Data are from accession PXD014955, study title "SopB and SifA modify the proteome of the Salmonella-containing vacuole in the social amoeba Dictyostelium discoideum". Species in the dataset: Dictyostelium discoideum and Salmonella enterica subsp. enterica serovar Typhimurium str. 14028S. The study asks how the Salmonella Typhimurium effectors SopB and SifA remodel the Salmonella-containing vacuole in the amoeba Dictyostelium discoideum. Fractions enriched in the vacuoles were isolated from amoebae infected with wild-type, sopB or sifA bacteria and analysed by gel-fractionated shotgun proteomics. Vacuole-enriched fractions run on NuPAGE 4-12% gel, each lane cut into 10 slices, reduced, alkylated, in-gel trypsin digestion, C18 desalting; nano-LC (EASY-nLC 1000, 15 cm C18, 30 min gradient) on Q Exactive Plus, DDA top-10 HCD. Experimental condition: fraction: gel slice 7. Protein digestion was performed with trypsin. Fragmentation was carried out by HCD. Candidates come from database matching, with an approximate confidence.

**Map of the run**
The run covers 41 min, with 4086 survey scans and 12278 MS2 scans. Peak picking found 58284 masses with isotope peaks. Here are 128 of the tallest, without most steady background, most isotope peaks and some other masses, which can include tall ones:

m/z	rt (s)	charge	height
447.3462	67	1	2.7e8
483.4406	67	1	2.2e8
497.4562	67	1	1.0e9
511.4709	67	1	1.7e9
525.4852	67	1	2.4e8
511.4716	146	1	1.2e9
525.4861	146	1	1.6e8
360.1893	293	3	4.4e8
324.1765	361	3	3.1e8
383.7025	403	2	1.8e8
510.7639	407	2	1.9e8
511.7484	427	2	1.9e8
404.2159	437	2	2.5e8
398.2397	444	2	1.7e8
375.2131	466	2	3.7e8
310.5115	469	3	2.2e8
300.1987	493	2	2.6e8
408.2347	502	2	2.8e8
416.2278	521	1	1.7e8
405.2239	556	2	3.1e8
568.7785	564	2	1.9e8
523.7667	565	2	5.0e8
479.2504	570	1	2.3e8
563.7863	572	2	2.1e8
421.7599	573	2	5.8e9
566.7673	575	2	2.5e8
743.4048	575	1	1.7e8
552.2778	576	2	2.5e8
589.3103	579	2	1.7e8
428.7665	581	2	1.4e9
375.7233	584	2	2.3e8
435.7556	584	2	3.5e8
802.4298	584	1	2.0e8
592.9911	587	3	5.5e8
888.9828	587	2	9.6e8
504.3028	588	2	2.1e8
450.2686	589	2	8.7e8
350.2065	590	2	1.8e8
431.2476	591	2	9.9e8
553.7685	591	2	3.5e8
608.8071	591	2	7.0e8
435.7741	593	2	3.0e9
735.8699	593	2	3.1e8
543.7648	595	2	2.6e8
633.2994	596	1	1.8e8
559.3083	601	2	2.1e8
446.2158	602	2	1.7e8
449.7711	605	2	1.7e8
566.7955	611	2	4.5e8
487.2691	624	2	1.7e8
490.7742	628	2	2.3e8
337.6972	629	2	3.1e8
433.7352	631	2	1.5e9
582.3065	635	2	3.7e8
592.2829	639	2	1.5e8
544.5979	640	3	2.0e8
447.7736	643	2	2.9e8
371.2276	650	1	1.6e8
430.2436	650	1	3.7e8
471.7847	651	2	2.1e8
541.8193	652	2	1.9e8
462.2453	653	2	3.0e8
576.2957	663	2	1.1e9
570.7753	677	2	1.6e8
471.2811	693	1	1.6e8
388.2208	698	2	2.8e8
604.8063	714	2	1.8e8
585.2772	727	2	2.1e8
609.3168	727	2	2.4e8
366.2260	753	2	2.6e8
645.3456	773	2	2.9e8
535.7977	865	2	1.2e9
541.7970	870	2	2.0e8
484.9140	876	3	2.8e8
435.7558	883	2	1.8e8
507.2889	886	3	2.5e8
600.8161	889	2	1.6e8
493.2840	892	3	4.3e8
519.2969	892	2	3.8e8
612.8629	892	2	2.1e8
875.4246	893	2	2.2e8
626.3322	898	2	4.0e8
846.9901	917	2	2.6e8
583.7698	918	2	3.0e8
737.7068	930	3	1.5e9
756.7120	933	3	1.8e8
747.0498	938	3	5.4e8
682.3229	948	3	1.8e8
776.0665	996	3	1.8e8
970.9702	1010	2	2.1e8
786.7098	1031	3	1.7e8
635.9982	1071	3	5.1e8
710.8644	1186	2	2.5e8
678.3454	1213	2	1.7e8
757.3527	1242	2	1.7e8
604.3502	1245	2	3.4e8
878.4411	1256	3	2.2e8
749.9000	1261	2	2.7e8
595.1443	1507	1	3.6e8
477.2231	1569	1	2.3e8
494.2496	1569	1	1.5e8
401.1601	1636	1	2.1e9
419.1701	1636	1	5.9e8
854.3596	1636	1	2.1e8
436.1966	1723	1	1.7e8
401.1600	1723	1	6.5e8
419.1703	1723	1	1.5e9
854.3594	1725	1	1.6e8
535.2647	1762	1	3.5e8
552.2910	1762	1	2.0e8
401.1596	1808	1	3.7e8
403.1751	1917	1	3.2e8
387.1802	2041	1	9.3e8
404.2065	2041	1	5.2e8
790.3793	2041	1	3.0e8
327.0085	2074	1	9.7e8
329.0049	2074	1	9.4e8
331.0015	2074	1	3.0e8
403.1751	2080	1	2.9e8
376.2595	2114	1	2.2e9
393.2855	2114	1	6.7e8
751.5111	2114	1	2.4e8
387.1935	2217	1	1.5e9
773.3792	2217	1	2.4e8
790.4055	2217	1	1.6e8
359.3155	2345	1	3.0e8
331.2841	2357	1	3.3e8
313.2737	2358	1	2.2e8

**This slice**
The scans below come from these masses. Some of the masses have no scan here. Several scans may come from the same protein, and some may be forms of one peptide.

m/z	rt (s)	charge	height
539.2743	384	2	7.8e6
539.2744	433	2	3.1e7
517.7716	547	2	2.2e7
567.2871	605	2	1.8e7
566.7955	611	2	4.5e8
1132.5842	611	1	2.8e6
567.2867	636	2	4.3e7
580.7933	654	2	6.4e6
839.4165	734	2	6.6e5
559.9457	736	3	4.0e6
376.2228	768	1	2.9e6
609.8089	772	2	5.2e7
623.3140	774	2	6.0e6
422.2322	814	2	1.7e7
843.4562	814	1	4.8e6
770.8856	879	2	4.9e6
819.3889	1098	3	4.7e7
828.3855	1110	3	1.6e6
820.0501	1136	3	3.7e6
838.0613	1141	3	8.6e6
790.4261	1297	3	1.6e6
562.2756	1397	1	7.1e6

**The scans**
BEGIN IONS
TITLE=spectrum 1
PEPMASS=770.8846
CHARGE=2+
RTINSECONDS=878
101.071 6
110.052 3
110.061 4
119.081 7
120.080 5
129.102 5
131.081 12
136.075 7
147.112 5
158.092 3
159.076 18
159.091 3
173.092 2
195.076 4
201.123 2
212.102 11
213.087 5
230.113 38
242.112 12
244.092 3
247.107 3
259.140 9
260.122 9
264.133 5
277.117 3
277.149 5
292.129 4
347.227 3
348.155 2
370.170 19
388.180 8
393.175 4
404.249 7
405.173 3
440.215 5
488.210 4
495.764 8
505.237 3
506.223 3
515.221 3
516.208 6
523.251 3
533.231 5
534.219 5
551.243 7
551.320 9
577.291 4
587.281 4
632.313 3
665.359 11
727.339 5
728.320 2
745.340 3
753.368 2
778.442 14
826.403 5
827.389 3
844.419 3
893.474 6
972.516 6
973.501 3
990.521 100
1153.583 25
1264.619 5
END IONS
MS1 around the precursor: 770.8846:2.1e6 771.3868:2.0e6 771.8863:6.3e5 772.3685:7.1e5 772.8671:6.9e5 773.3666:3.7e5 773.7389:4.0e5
Sequences that fit:
  SATQYPDINFGTVK, probability 99%
Ion assignments:
  101.071 immonium Q
  120.080 immonium F
  129.102 y1-H2O
  131.081 a2
  136.075 immonium Y
  147.112 y1
  159.076 b2
  173.092 int. AT
  201.123 int. TV
  212.102 int. TQ-H2O
  213.087 int. PD
  230.113 int. TQ
  242.112 b3-H2O
  260.122 b3
  264.133 int. QY-CO
  292.129 int. QY
  347.227 y3
  370.170 b4-H2O
  388.180 b4
  393.175 int. TQY
  404.249 y4
  440.215 int. PDIN
  495.764 y9++
  523.251 a5
  533.231 b5-H2O
  534.219 b5-NH3
  551.243 b5
  551.320 y5
  577.291 y10++
  587.281 int. PDINF
  632.313 y11-H2O++
  665.359 y6
  778.442 y7
  893.474 y8
  972.516 y9-H2O
  973.501 y9-NH3
  990.521 y9
  1153.583 y10
  1264.619 y11-NH3

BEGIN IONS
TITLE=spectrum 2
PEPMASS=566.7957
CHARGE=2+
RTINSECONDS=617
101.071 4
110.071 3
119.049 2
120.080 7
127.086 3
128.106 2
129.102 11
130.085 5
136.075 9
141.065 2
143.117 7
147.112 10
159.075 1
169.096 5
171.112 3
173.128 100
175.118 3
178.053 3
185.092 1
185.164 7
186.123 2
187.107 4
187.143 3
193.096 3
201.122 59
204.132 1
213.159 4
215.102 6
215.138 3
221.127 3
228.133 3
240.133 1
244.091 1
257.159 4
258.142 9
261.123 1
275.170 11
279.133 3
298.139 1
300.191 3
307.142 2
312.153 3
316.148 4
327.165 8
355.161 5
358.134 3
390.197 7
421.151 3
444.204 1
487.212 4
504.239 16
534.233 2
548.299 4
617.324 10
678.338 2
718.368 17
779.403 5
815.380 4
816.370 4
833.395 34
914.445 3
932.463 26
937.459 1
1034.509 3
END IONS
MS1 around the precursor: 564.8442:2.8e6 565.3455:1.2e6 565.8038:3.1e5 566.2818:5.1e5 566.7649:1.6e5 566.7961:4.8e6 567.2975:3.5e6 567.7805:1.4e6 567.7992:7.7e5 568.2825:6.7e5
Sequences that fit:
  SLVDTINDQK, probability 99%
Ion assignments:
  101.071 immonium Q
  129.102 y1-H2O
  130.085 y1-NH3
  147.112 y1
  173.128 a2
  185.164 int. LV-CO
  187.107 int. VD-CO
  187.143 int. TI-CO
  201.122 b2
  213.159 int. LV
  215.102 int. VD
  215.138 int. TI
  228.133 int. IN
  244.091 int. DQ
  257.159 y2-H2O
  258.142 y2-NH3
  275.170 y2
  298.139 int. VDT-H2O
  300.191 b3
  316.148 int. VDT
  358.134 int. NDQ
  390.197 y3
  444.204 int. DTIN
  487.212 y4-NH3
  504.239 y4
  617.324 y5
  718.368 y6
  815.380 y7-H2O
  816.370 y7-NH3
  833.395 y7
  914.445 y8-H2O
  932.463 y8

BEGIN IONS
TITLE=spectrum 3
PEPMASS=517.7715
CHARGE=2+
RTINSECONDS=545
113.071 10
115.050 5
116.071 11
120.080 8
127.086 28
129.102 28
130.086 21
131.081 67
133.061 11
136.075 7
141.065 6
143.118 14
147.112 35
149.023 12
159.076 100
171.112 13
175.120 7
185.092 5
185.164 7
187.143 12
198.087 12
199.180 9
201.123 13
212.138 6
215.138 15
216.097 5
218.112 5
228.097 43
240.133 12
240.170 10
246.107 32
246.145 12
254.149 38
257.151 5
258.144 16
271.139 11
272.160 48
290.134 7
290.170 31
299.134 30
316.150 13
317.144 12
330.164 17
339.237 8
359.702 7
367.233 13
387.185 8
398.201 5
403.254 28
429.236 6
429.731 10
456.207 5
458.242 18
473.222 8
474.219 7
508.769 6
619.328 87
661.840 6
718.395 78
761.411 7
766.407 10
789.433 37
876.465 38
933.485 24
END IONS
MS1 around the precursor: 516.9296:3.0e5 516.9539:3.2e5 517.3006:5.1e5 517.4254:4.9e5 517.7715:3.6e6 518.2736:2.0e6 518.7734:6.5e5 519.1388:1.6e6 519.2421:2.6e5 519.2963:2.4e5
Sequences that fit:
  TGSAVTDIE[+14.0157]K, probability 90%
Ion assignments:
  129.102 y1-H2O
  130.086 y1-NH3
  131.081 a2
  141.065 b2-H2O
  143.118 int. AV-CO
  147.112 y1
  159.076 b2
  171.112 int. AV
  198.087 int. GSA-H2O
  201.123 int. VT
  216.097 int. GSA
  218.112 a3
  228.097 b3-H2O
  240.133 int. SAV-H2O
  246.107 b3
  257.151 int. IE[+14.0157]
  258.144 int. SAV
  272.160 y2-H2O
  290.170 y2
  299.134 b4-H2O
  316.150 int. VTD
  317.144 b4
  330.164 int. TDI
  359.702 y6++
  387.185 int. AVTD
  398.201 b5-H2O
  403.254 y3
  429.236 int. VTDI
  429.731 y8-H2O++
  458.242 y9-H2O++
  473.222 int. TDIE[+14.0157]
  508.769 prec-H2O++
  619.328 y5
  718.395 y6
  789.433 y7
  876.465 y8
  933.485 y9

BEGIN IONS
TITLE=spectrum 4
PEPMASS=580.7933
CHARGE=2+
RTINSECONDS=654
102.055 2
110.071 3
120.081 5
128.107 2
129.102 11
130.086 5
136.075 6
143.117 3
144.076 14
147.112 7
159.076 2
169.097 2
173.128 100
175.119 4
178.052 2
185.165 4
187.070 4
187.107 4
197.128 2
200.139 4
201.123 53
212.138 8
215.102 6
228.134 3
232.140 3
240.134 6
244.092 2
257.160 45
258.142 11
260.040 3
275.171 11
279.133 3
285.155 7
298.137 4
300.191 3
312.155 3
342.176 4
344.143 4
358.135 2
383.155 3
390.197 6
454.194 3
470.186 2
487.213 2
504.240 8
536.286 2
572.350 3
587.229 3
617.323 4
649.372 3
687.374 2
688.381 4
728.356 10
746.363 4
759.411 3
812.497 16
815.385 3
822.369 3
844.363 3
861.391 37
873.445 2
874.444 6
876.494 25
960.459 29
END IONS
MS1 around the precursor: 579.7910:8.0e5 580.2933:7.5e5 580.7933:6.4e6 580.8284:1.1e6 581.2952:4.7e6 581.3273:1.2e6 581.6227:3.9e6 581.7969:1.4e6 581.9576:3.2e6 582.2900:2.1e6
Compared with scan 2, the neutral mass is about 28.00 Da heavier. The peaks in common include scan 2's b2, b3, y1, y2, y3, y4 and y5. Shifted by that mass: that scan's y6 to 746.363, y7 to 861.391, y8 to 960.459.
Sequences that fit:
  SLVDT[+27.9949]INDQK, probability 90%
Ion assignments:
  129.102 y1-H2O
  130.086 y1-NH3
  147.112 y1
  173.128 a2
  187.107 int. VD-CO
  200.139 int. IN-CO
  201.123 b2
  215.102 int. VD
  228.134 int. IN
  244.092 int. DQ
  257.160 y2-H2O
  258.142 y2-NH3
  275.171 y2
  300.191 b3
  344.143 int. VDT[+27.9949]
  358.135 int. NDQ
  390.197 y3
  487.213 y4-NH3
  504.240 y4
  617.323 y5
  728.356 y6-H2O
  746.363 y6
  844.363 y7-NH3
  861.391 y7
  960.459 y8

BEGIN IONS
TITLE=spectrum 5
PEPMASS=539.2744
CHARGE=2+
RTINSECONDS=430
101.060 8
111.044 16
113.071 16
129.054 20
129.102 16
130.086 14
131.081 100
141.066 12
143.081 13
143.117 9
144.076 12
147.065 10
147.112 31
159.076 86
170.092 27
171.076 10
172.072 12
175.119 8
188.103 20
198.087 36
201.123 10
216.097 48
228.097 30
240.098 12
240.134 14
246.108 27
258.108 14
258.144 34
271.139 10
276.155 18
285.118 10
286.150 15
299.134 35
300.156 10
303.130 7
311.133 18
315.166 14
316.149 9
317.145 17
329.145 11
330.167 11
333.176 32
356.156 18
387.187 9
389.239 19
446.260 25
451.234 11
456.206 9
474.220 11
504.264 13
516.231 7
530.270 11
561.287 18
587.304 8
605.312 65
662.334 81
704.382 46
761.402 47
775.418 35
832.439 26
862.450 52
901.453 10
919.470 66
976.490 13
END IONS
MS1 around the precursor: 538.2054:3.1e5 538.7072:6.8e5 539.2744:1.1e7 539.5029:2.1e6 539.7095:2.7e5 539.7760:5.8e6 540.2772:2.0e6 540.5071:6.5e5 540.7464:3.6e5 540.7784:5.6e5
Sequences that fit:
  [+57.0215]-TGSAVTDIEK, probability 60%
  something unlisted, probability 40%
Ion assignments:
  129.102 y1-H2O
  130.086 y1-NH3
  131.081 a1
  147.112 y1
  159.076 b1
  188.103 a2
  198.087 b2-H2O
  201.123 int. VT
  216.097 b2
  258.144 y2-H2O
  276.155 y2
  285.118 b3-H2O
  303.130 b3
  315.166 int. GSAV
  316.149 int. VTD
  330.167 int. TDI
  356.156 b4-H2O
  387.187 int. AVTD
  389.239 y3
  451.234 y9-H2O++
  504.264 y4
  530.270 prec-H2O++
  587.304 y5-H2O
  605.312 y5
  704.382 y6
  775.418 y7
  862.450 y8
  901.453 y9-H2O
  919.470 y9

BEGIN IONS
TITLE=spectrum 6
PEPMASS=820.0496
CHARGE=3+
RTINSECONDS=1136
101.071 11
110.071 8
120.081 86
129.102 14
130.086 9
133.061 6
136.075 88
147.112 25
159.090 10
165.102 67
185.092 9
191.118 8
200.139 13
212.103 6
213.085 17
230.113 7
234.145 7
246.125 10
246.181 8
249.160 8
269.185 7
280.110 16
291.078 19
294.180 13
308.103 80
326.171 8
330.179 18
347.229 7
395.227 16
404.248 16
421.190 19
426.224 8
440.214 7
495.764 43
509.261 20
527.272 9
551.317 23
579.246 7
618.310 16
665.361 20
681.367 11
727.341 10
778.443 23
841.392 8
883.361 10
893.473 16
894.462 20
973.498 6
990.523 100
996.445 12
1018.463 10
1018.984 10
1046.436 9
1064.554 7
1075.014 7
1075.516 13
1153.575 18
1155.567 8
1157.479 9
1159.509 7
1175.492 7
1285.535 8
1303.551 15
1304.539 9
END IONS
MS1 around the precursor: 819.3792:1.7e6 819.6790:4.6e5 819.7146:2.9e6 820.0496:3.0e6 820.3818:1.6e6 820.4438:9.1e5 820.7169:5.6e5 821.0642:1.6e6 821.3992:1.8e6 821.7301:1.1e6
Sequences that fit:
  FC[+57.0215]IWGN[+0.9840]HSATQYPDINFGTVK isolated at M+2, probability 90%
Ion assignments:
  101.071 immonium Q
  110.071 immonium H
  120.081 immonium F
  129.102 y1-H2O
  130.086 y1-NH3
  136.075 immonium Y
  147.112 y1
  159.090 immonium W
  185.092 int. PD-CO
  212.103 int. TQ-H2O
  213.085 int. PD
  230.113 int. TQ
  246.181 y2
  280.110 a2
  308.103 b2
  326.171 int. PDI
  347.229 y3
  404.248 y4
  421.190 b3
  440.214 int. PDIN
  495.764 y9++
  551.317 y5
  579.246 b10-H2O++
  665.361 y6
  778.443 y7
  893.473 y8
  973.498 y9-NH3
  990.523 y9
  1018.463 y18++
  1075.014 y19++
  1075.516 y19++ isotope
  1153.575 y10
  1157.479 b10-H2O
  1175.492 b10
  1285.535 b11-H2O
  1303.551 b11

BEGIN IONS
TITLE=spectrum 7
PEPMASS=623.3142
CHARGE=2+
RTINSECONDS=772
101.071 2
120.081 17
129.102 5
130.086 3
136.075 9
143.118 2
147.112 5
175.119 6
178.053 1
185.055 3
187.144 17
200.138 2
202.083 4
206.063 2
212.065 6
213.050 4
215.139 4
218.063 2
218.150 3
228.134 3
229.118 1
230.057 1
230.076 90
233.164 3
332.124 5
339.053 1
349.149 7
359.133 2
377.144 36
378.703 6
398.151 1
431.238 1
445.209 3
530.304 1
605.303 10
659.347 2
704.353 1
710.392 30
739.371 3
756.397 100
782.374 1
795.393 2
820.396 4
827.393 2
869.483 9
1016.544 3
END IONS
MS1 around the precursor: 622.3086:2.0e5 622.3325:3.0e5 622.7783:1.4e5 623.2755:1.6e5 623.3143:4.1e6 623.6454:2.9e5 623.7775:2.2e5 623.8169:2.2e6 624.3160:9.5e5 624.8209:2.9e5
Sequences that fit:
  DNFIPT[+27.9949]VQQR, probability 90%
Ion assignments:
  101.071 immonium Q
  120.081 immonium F
  175.119 y1
  200.138 int. VQ-CO
  202.083 a2
  212.065 b2-H2O
  213.050 b2-NH3
  228.134 int. VQ
  229.118 int. T[+27.9949]V
  230.076 b2
  349.149 a3
  359.133 b3-H2O
  377.144 b3
  378.703 y6++
  431.238 y3
  530.304 y4
  659.347 y5
  739.371 y6-NH3
  756.397 y6
  869.483 y7
  1016.544 y8

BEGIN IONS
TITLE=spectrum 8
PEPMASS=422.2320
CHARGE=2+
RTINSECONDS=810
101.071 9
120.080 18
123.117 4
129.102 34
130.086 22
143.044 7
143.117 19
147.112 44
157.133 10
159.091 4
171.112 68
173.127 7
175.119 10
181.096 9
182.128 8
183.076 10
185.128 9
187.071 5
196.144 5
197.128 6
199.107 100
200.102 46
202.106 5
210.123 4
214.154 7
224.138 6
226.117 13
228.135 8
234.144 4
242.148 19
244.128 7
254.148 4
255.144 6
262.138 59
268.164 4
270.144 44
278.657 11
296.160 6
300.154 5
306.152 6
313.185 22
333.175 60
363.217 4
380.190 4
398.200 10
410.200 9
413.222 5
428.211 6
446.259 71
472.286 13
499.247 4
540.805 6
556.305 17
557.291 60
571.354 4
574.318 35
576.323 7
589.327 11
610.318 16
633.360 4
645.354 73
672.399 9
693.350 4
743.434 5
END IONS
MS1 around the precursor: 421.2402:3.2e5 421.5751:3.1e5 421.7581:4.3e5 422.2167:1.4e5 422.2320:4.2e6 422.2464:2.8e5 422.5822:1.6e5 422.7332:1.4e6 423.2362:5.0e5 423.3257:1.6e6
Sequences that fit:
  [+27.9949]-GLAQLADK, probability 85%
  something unlisted, probability 15%
Ion assignments:
  101.071 immonium Q
  129.102 y1-H2O
  130.086 y1-NH3
  147.112 y1
  157.133 int. LA-CO
  171.112 a2
  181.096 b2-H2O
  185.128 int. LA
  187.071 int. AD
  199.107 b2
  200.102 int. AQ
  242.148 a3
  244.128 y2-H2O
  262.138 y2
  270.144 b3
  278.657 y5-H2O++
  300.154 int. LAD
  313.185 int. LAQ
  333.175 y3
  380.190 b4-H2O
  398.200 b4
  413.222 prec-H2O++
  428.211 int. QLAD
  446.259 y4
  556.305 y5-H2O
  557.291 y5-NH3
  574.318 y5
  645.354 y6

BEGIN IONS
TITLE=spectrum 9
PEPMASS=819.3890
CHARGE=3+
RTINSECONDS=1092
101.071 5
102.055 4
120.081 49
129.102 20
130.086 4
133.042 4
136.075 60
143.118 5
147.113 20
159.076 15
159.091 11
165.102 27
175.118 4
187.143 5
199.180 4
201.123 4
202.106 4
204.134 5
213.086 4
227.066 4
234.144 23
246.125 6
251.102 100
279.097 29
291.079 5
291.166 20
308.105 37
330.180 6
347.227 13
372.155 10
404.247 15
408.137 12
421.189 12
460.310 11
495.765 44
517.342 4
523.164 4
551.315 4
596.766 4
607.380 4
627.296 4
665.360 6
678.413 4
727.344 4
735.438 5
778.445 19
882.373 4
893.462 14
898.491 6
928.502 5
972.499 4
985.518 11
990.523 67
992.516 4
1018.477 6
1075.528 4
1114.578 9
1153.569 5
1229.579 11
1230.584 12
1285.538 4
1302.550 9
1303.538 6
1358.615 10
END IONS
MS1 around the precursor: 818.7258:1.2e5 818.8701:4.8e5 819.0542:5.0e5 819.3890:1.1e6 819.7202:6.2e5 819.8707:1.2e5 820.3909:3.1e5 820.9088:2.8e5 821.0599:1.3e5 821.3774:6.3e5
Sequences that fit:
  FC[+57.0215]IWGNHSATQYPDINFGTVK isolated at M+1, probability 90%
  FC[+57.0215]IWGN[+0.9840]HSATQYPDINFGTVK, probability 5%
Ion assignments under the best match:
  101.071 immonium Q
  120.081 immonium F
  129.102 y1-H2O
  130.086 y1-NH3
  133.042 immonium C(cam)
  136.075 immonium Y
  147.113 y1
  159.076 int. SA
  159.091 immonium W
  201.123 int. TV
  213.086 int. PD
  308.105 b2
  347.227 y3
  404.247 y4
  421.189 b3
  495.765 y9++
  551.315 y5
  665.360 y6
  778.445 y7
  893.462 y8
  972.499 y9-H2O
  990.523 y9
  1153.569 y10
  1285.538 b11-NH3
  1302.550 b11

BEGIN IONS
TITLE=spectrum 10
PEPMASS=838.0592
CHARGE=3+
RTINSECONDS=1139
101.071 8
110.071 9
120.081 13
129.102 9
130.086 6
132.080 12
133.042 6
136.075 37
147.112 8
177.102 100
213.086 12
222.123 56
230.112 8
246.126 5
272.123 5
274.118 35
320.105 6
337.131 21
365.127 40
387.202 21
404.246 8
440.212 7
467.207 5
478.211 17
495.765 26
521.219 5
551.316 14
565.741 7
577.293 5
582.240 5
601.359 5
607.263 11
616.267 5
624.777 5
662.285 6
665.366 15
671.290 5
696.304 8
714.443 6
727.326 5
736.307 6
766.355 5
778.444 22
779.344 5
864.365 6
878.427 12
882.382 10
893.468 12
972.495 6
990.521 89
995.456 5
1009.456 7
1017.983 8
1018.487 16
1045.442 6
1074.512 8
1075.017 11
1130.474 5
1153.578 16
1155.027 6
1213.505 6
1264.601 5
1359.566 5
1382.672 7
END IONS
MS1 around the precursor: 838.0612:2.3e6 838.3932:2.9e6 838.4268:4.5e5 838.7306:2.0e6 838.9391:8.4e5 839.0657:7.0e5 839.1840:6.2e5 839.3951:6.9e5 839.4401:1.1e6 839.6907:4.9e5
Compared with scan 1, this peptide measures about 971.40 Da heavier. Shared peaks include that scan's y5, y6, y7, y8, y9, y9++, y10 and y10++. Moved by the same mass: that scan's b2 to 1130.474 (b9 here), b4 to 1359.566 (b11 here).
Sequences that fit:
  [+57.0215]-FC[+57.0215]IWGNHSATQYPDINFGTVK, probability 85%
  something unlisted, probability 15%
Ion assignments:
  101.071 immonium Q
  110.071 immonium H
  120.081 immonium F
  129.102 y1-H2O
  130.086 y1-NH3
  133.042 immonium C(cam)
  136.075 immonium Y
  147.112 y1
  177.102 a1
  213.086 int. PD
  230.112 int. TQ
  337.131 a2
  365.127 b2
  404.246 y4
  440.212 int. PDIN
  478.211 b3
  495.765 y9++
  521.219 b8-H2O++
  551.316 y5
  565.741 b9++
  577.293 y10++
  607.263 b10-H2O++
  616.267 b10++
  665.366 y6
  671.290 b11-H2O++
  778.444 y7
  893.468 y8
  972.495 y9-H2O
  990.521 y9
  1009.456 y18-NH3++
  1017.983 y18++
  1018.487 y18++ isotope
  1074.512 y19++
  1075.017 y19++ isotope
  1130.474 b9
  1153.578 y10
  1213.505 b10-H2O
  1264.601 y11-NH3
  1359.566 b11
  1382.672 y12

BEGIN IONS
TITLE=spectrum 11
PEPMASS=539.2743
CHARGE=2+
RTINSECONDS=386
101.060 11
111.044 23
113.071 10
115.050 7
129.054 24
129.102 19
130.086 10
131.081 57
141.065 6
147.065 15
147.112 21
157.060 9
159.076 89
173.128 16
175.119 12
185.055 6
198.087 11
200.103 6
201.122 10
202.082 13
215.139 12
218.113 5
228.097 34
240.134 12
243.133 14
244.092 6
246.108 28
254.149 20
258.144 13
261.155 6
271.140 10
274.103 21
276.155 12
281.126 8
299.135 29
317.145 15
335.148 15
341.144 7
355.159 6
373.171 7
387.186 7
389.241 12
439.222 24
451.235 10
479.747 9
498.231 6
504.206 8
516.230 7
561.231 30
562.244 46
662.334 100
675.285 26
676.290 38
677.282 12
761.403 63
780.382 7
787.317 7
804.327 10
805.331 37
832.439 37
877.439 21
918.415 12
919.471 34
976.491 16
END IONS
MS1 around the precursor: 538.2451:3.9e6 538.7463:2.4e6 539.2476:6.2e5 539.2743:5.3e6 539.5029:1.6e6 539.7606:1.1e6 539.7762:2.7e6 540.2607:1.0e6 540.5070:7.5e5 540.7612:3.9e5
Against scan 3, this peptide measures about 43.01 Da heavier. The peaks in common include that scan's b2, b3, b4 and y1. Shifted by that mass: scan 3's y5 to 662.334, y6 to 761.403, y7 to 832.439, y8 to 919.471, y9 to 976.491.
Sequences that fit:
  TGSAVTD[+57.0215]IEK, probability 75%
  something unlisted, probability 25%
Ion assignments:
  129.102 y1-H2O
  130.086 y1-NH3
  131.081 a2
  141.065 b2-H2O
  147.112 y1
  159.076 b2
  173.128 int. VT-CO
  201.122 int. VT
  215.139 int. IE-CO
  218.113 a3
  228.097 b3-H2O
  243.133 int. IE
  246.108 b3
  258.144 y2-H2O
  274.103 int. TD[+57.0215]
  276.155 y2
  299.135 b4-H2O
  317.145 b4
  355.159 int. VTD[+57.0215]-H2O
  373.171 int. VTD[+57.0215]
  387.186 int. TD[+57.0215]I
  389.241 y3
  451.235 y8-H2O++
  479.747 y9-H2O++
  516.230 int. TD[+57.0215]IE
  662.334 y5
  761.403 y6
  832.439 y7
  919.471 y8
  976.491 y9

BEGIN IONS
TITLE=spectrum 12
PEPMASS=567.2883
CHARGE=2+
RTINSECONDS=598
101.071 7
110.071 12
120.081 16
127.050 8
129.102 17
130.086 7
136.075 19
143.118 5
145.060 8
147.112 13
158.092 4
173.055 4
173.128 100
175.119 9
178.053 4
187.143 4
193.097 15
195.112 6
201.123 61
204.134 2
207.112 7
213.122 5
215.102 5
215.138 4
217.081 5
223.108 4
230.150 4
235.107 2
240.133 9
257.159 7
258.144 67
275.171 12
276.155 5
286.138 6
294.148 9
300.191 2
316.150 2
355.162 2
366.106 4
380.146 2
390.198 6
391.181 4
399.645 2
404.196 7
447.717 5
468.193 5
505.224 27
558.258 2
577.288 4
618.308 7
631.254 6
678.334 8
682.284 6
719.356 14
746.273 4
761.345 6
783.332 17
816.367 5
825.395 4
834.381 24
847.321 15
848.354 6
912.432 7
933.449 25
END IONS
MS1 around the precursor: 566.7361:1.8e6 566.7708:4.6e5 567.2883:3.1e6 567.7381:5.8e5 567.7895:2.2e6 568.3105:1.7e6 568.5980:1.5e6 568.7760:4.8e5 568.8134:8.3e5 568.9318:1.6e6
Relative to scan 2, this peptide measures about 0.99 Da heavier. The peaks in common include scan 2's b2, b3, y1, y2 and y3. Moved by the same mass: that scan's y4 to 505.224, y5 to 618.308, y6 to 719.356, y7 to 834.381, y8 to 933.449.
Sequences that fit:
  SLVDTIN[+0.9840]DQK, probability 85%
  SLVDTINDQ[+0.9840]K, probability 10%
Ion assignments under the best match:
  101.071 immonium Q
  129.102 y1-H2O
  130.086 y1-NH3
  147.112 y1
  173.128 a2
  187.143 int. TI-CO
  201.123 b2
  215.102 int. VD
  215.138 int. TI
  217.081 int. DT
  257.159 y2-H2O
  258.144 y2-NH3
  275.171 y2
  300.191 b3
  316.150 int. VDT
  390.198 y3
  505.224 y4
  618.308 y5
  719.356 y6
  816.367 y7-H2O
  834.381 y7
  933.449 y8

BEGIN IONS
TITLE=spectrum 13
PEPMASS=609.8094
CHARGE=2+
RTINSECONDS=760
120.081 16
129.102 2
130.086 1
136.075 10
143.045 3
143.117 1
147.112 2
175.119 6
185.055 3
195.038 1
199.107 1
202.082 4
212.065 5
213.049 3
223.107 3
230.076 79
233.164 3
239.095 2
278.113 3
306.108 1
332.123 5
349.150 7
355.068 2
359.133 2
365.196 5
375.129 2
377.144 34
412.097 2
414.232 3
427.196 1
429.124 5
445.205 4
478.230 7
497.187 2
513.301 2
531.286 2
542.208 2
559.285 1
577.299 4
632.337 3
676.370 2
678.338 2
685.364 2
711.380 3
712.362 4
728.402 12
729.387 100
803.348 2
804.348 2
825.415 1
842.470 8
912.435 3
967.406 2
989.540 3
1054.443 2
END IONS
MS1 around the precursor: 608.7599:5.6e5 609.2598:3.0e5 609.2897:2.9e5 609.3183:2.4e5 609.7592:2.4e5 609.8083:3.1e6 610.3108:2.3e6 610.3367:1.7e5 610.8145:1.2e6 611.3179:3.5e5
Compared with scan 7, this peptide measures about 27.01 Da lighter. Recurring here: that scan's b2, b3 and y1. Moved by the same mass, divided by the ion's charge: scan 7's y5 to 632.337, y6 to 729.387, y6++ to 365.196, y7 to 842.470, y8 to 989.540.
Sequences that fit:
  DNFIPTVQQ[+0.9840]R, probability 50%
  DNFIPTVQ[+0.9840]QR, probability 45%
Ion assignments under the best match:
  120.081 immonium F
  175.119 y1
  199.107 int. PT
  202.082 a2
  212.065 b2-H2O
  213.049 b2-NH3
  230.076 b2
  349.150 a3
  359.133 b3-H2O
  365.196 y6++
  377.144 b3
  531.286 y4
  632.337 y5
  711.380 y6-H2O
  712.362 y6-NH3
  729.387 y6
  842.470 y7
  989.540 y8

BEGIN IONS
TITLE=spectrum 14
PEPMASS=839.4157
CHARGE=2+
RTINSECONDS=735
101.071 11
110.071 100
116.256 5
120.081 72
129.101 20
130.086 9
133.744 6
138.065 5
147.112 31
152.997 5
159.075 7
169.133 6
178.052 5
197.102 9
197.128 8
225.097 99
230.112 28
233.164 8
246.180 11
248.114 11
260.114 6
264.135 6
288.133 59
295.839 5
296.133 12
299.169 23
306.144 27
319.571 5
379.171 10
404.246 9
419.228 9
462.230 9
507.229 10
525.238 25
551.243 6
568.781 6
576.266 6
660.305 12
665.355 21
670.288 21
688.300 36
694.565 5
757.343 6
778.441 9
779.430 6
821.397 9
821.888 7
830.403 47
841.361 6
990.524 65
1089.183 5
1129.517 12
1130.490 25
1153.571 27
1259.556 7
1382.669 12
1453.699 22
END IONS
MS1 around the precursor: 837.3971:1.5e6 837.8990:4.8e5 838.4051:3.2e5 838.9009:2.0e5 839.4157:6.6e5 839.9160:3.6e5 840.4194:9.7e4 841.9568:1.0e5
Against scan 1, the neutral mass is about 137.06 Da heavier. Recurring here: scan 1's y1, y4, y6, y7, y9 and y10. Moved by the same mass: that scan's b2 to 296.133 (b3 here), b4 to 525.238 (b5 here), b5 to 688.300 (b6 here).
Sequences that fit:
  HSATQYPDINFGTVK, probability 99%
Ion assignments:
  101.071 immonium Q
  110.071 immonium H
  120.081 immonium F
  129.101 y1-H2O
  130.086 y1-NH3
  147.112 y1
  159.075 int. SA
  197.102 a2
  225.097 b2
  230.112 int. TQ
  246.180 y2
  288.133 int. FGT-H2O
  296.133 b3
  306.144 int. FGT
  379.171 b4-H2O
  404.246 y4
  507.229 b9++
  525.238 b5
  568.781 y10-NH3++
  660.305 a6
  665.355 y6
  670.288 b6-H2O
  688.300 b6
  757.343 b14-H2O++
  778.441 y7
  830.403 prec-H2O++
  990.524 y9
  1153.571 y10
  1382.669 y12

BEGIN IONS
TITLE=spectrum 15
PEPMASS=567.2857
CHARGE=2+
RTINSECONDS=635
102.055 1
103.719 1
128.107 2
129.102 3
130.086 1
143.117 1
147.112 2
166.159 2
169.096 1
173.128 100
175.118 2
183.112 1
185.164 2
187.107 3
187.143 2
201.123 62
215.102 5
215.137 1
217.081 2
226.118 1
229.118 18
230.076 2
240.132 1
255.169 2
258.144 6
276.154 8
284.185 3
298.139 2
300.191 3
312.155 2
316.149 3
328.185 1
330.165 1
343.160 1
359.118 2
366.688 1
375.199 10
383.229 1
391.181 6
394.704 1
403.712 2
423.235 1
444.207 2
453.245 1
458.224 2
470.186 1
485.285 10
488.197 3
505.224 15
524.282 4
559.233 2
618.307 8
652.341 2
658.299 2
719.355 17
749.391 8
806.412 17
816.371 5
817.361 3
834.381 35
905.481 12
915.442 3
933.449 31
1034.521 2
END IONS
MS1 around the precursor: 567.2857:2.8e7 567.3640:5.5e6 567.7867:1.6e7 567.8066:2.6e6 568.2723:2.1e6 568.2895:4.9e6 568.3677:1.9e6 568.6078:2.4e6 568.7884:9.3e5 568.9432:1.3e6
The same precursor as scan 12. A modification may sit on another residue here, which would move the fragments between the two sites. The peaks in common include that scan's b2, b3, y1, y4, y5, y6, y7 and y8.
Sequences that fit:
  SLVDTINDQ[+0.9840]K, probability 99%
Ion assignments:
  129.102 y1-H2O
  130.086 y1-NH3
  147.112 y1
  173.128 a2
  183.112 b2-H2O
  187.107 int. VD-CO
  187.143 int. TI-CO
  201.123 b2
  215.102 int. VD
  215.137 int. TI
  217.081 int. DT
  230.076 int. ND
  258.144 y2-H2O
  276.154 y2
  298.139 int. VDT-H2O
  300.191 b3
  312.155 int. DTI-H2O
  316.149 int. VDT
  328.185 int. LVD
  330.165 int. DTI
  343.160 int. IND
  359.118 int. NDQ[+0.9840]
  391.181 y3
  444.207 int. DTIN
  458.224 y8-H2O++
  488.197 y4-NH3
  505.224 y4
  618.307 y5
  719.355 y6
  816.371 y7-H2O
  817.361 y7-NH3
  834.381 y7
  915.442 y8-H2O
  933.449 y8

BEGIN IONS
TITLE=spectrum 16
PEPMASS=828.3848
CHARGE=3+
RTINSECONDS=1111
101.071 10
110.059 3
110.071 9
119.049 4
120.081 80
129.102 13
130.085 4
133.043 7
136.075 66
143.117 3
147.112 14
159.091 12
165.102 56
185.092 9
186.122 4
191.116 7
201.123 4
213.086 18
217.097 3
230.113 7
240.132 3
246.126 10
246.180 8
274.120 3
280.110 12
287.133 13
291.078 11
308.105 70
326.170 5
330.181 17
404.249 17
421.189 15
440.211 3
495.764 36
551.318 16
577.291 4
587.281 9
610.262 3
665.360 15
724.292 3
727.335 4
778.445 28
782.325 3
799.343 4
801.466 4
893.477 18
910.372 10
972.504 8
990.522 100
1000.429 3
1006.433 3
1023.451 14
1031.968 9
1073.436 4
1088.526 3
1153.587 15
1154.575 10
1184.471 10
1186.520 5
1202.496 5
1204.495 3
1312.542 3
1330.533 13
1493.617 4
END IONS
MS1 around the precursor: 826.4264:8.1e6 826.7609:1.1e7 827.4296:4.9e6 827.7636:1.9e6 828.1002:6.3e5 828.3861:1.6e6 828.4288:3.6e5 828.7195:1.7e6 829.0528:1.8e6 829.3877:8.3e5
Compared with scan 10, the neutral mass is about 29.02 Da lighter. Recurring here: scan 10's y5, y6, y7, y8, y9, y9++, y10 and y10++.
Sequences that fit:
  FC[+57.0215]IWGNHS[+27.9949]ATQYPDINFGTVK, probability 60%
  FC[+57.0215]IWGNHSAT[+27.9949]QYPDINFGTVK, probability 25%
  something unlisted, probability 15%
Ion assignments under the best match:
  101.071 immonium Q
  110.071 immonium H
  120.081 immonium F
  129.102 y1-H2O
  130.085 y1-NH3
  133.043 immonium C(cam)
  136.075 immonium Y
  147.112 y1
  159.091 immonium W
  185.092 int. PD-CO
  201.123 int. TV
  213.086 int. PD
  230.113 int. TQ
  246.126 int. C[+57.0215]I-CO
  246.180 y2
  274.120 int. C[+57.0215]I
  280.110 a2
  308.105 b2
  326.170 int. PDI
  404.249 y4
  421.189 b3
  440.211 int. PDIN
  495.764 y9++
  551.318 y5
  577.291 y10++
  587.281 int. PDINF
  665.360 y6
  778.445 y7
  893.477 y8
  972.504 y9-H2O
  990.522 y9
  1031.968 y18++
  1088.526 y19++
  1153.587 y10
  1202.496 b10
  1312.542 b11-H2O
  1493.617 b12

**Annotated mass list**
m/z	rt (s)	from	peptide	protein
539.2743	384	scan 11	TGSAVTD[+57.0215]IEK (uncertain)	mdhB, if the peptide is right
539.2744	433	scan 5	[+57.0215]-TGSAVTDIEK (uncertain)	mdhB, if the peptide is right
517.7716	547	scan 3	TGSAVTDIE[+14.0157]K	mdhB
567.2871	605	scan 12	SLVDTIN[+0.9840]DQK (site uncertain)	mdhB
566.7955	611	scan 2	SLVDTINDQK	mdhB
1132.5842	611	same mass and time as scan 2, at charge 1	SLVDTINDQK	mdhB
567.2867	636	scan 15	SLVDTINDQ[+0.9840]K	mdhB
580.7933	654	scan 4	SLVDT[+27.9949]INDQK	mdhB
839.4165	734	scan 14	HSATQYPDINFGTVK	mdhB
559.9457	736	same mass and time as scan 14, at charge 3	HSATQYPDINFGTVK	mdhB
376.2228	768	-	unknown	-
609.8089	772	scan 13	DNFIPTVQQ[+0.9840]R (site uncertain)	mdhB
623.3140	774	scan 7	DNFIPT[+27.9949]VQQR	mdhB
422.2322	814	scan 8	[+27.9949]-GLAQLADK	mdhB
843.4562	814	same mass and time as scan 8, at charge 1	[+27.9949]-GLAQLADK	mdhB
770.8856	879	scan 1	SATQYPDINFGTVK	mdhB
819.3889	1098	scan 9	FC[+57.0215]IWGNHSATQYPDINFGTVK isolated at M+1	mdhB
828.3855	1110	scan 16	FC[+57.0215]IWGNHS[+27.9949]ATQYPDINFGTVK (site uncertain)	mdhB
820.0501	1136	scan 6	FC[+57.0215]IWGN[+0.9840]HSATQYPDINFGTVK isolated at M+2	mdhB
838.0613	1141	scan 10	[+57.0215]-FC[+57.0215]IWGNHSATQYPDINFGTVK	mdhB
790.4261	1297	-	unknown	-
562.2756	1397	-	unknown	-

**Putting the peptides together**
- Scans 1, 2, 3, 4, 6, 7, 8, 9, 10, 12, 13, 14, 15 and 16: 7 peptides of Probable malate dehydrogenase 2, mitochondrial (mdhB, Q54D04). These scans cover residues 184-222, 225-234 and 238-247 of its 348 residues. Scans 5 and 11 may belong here too.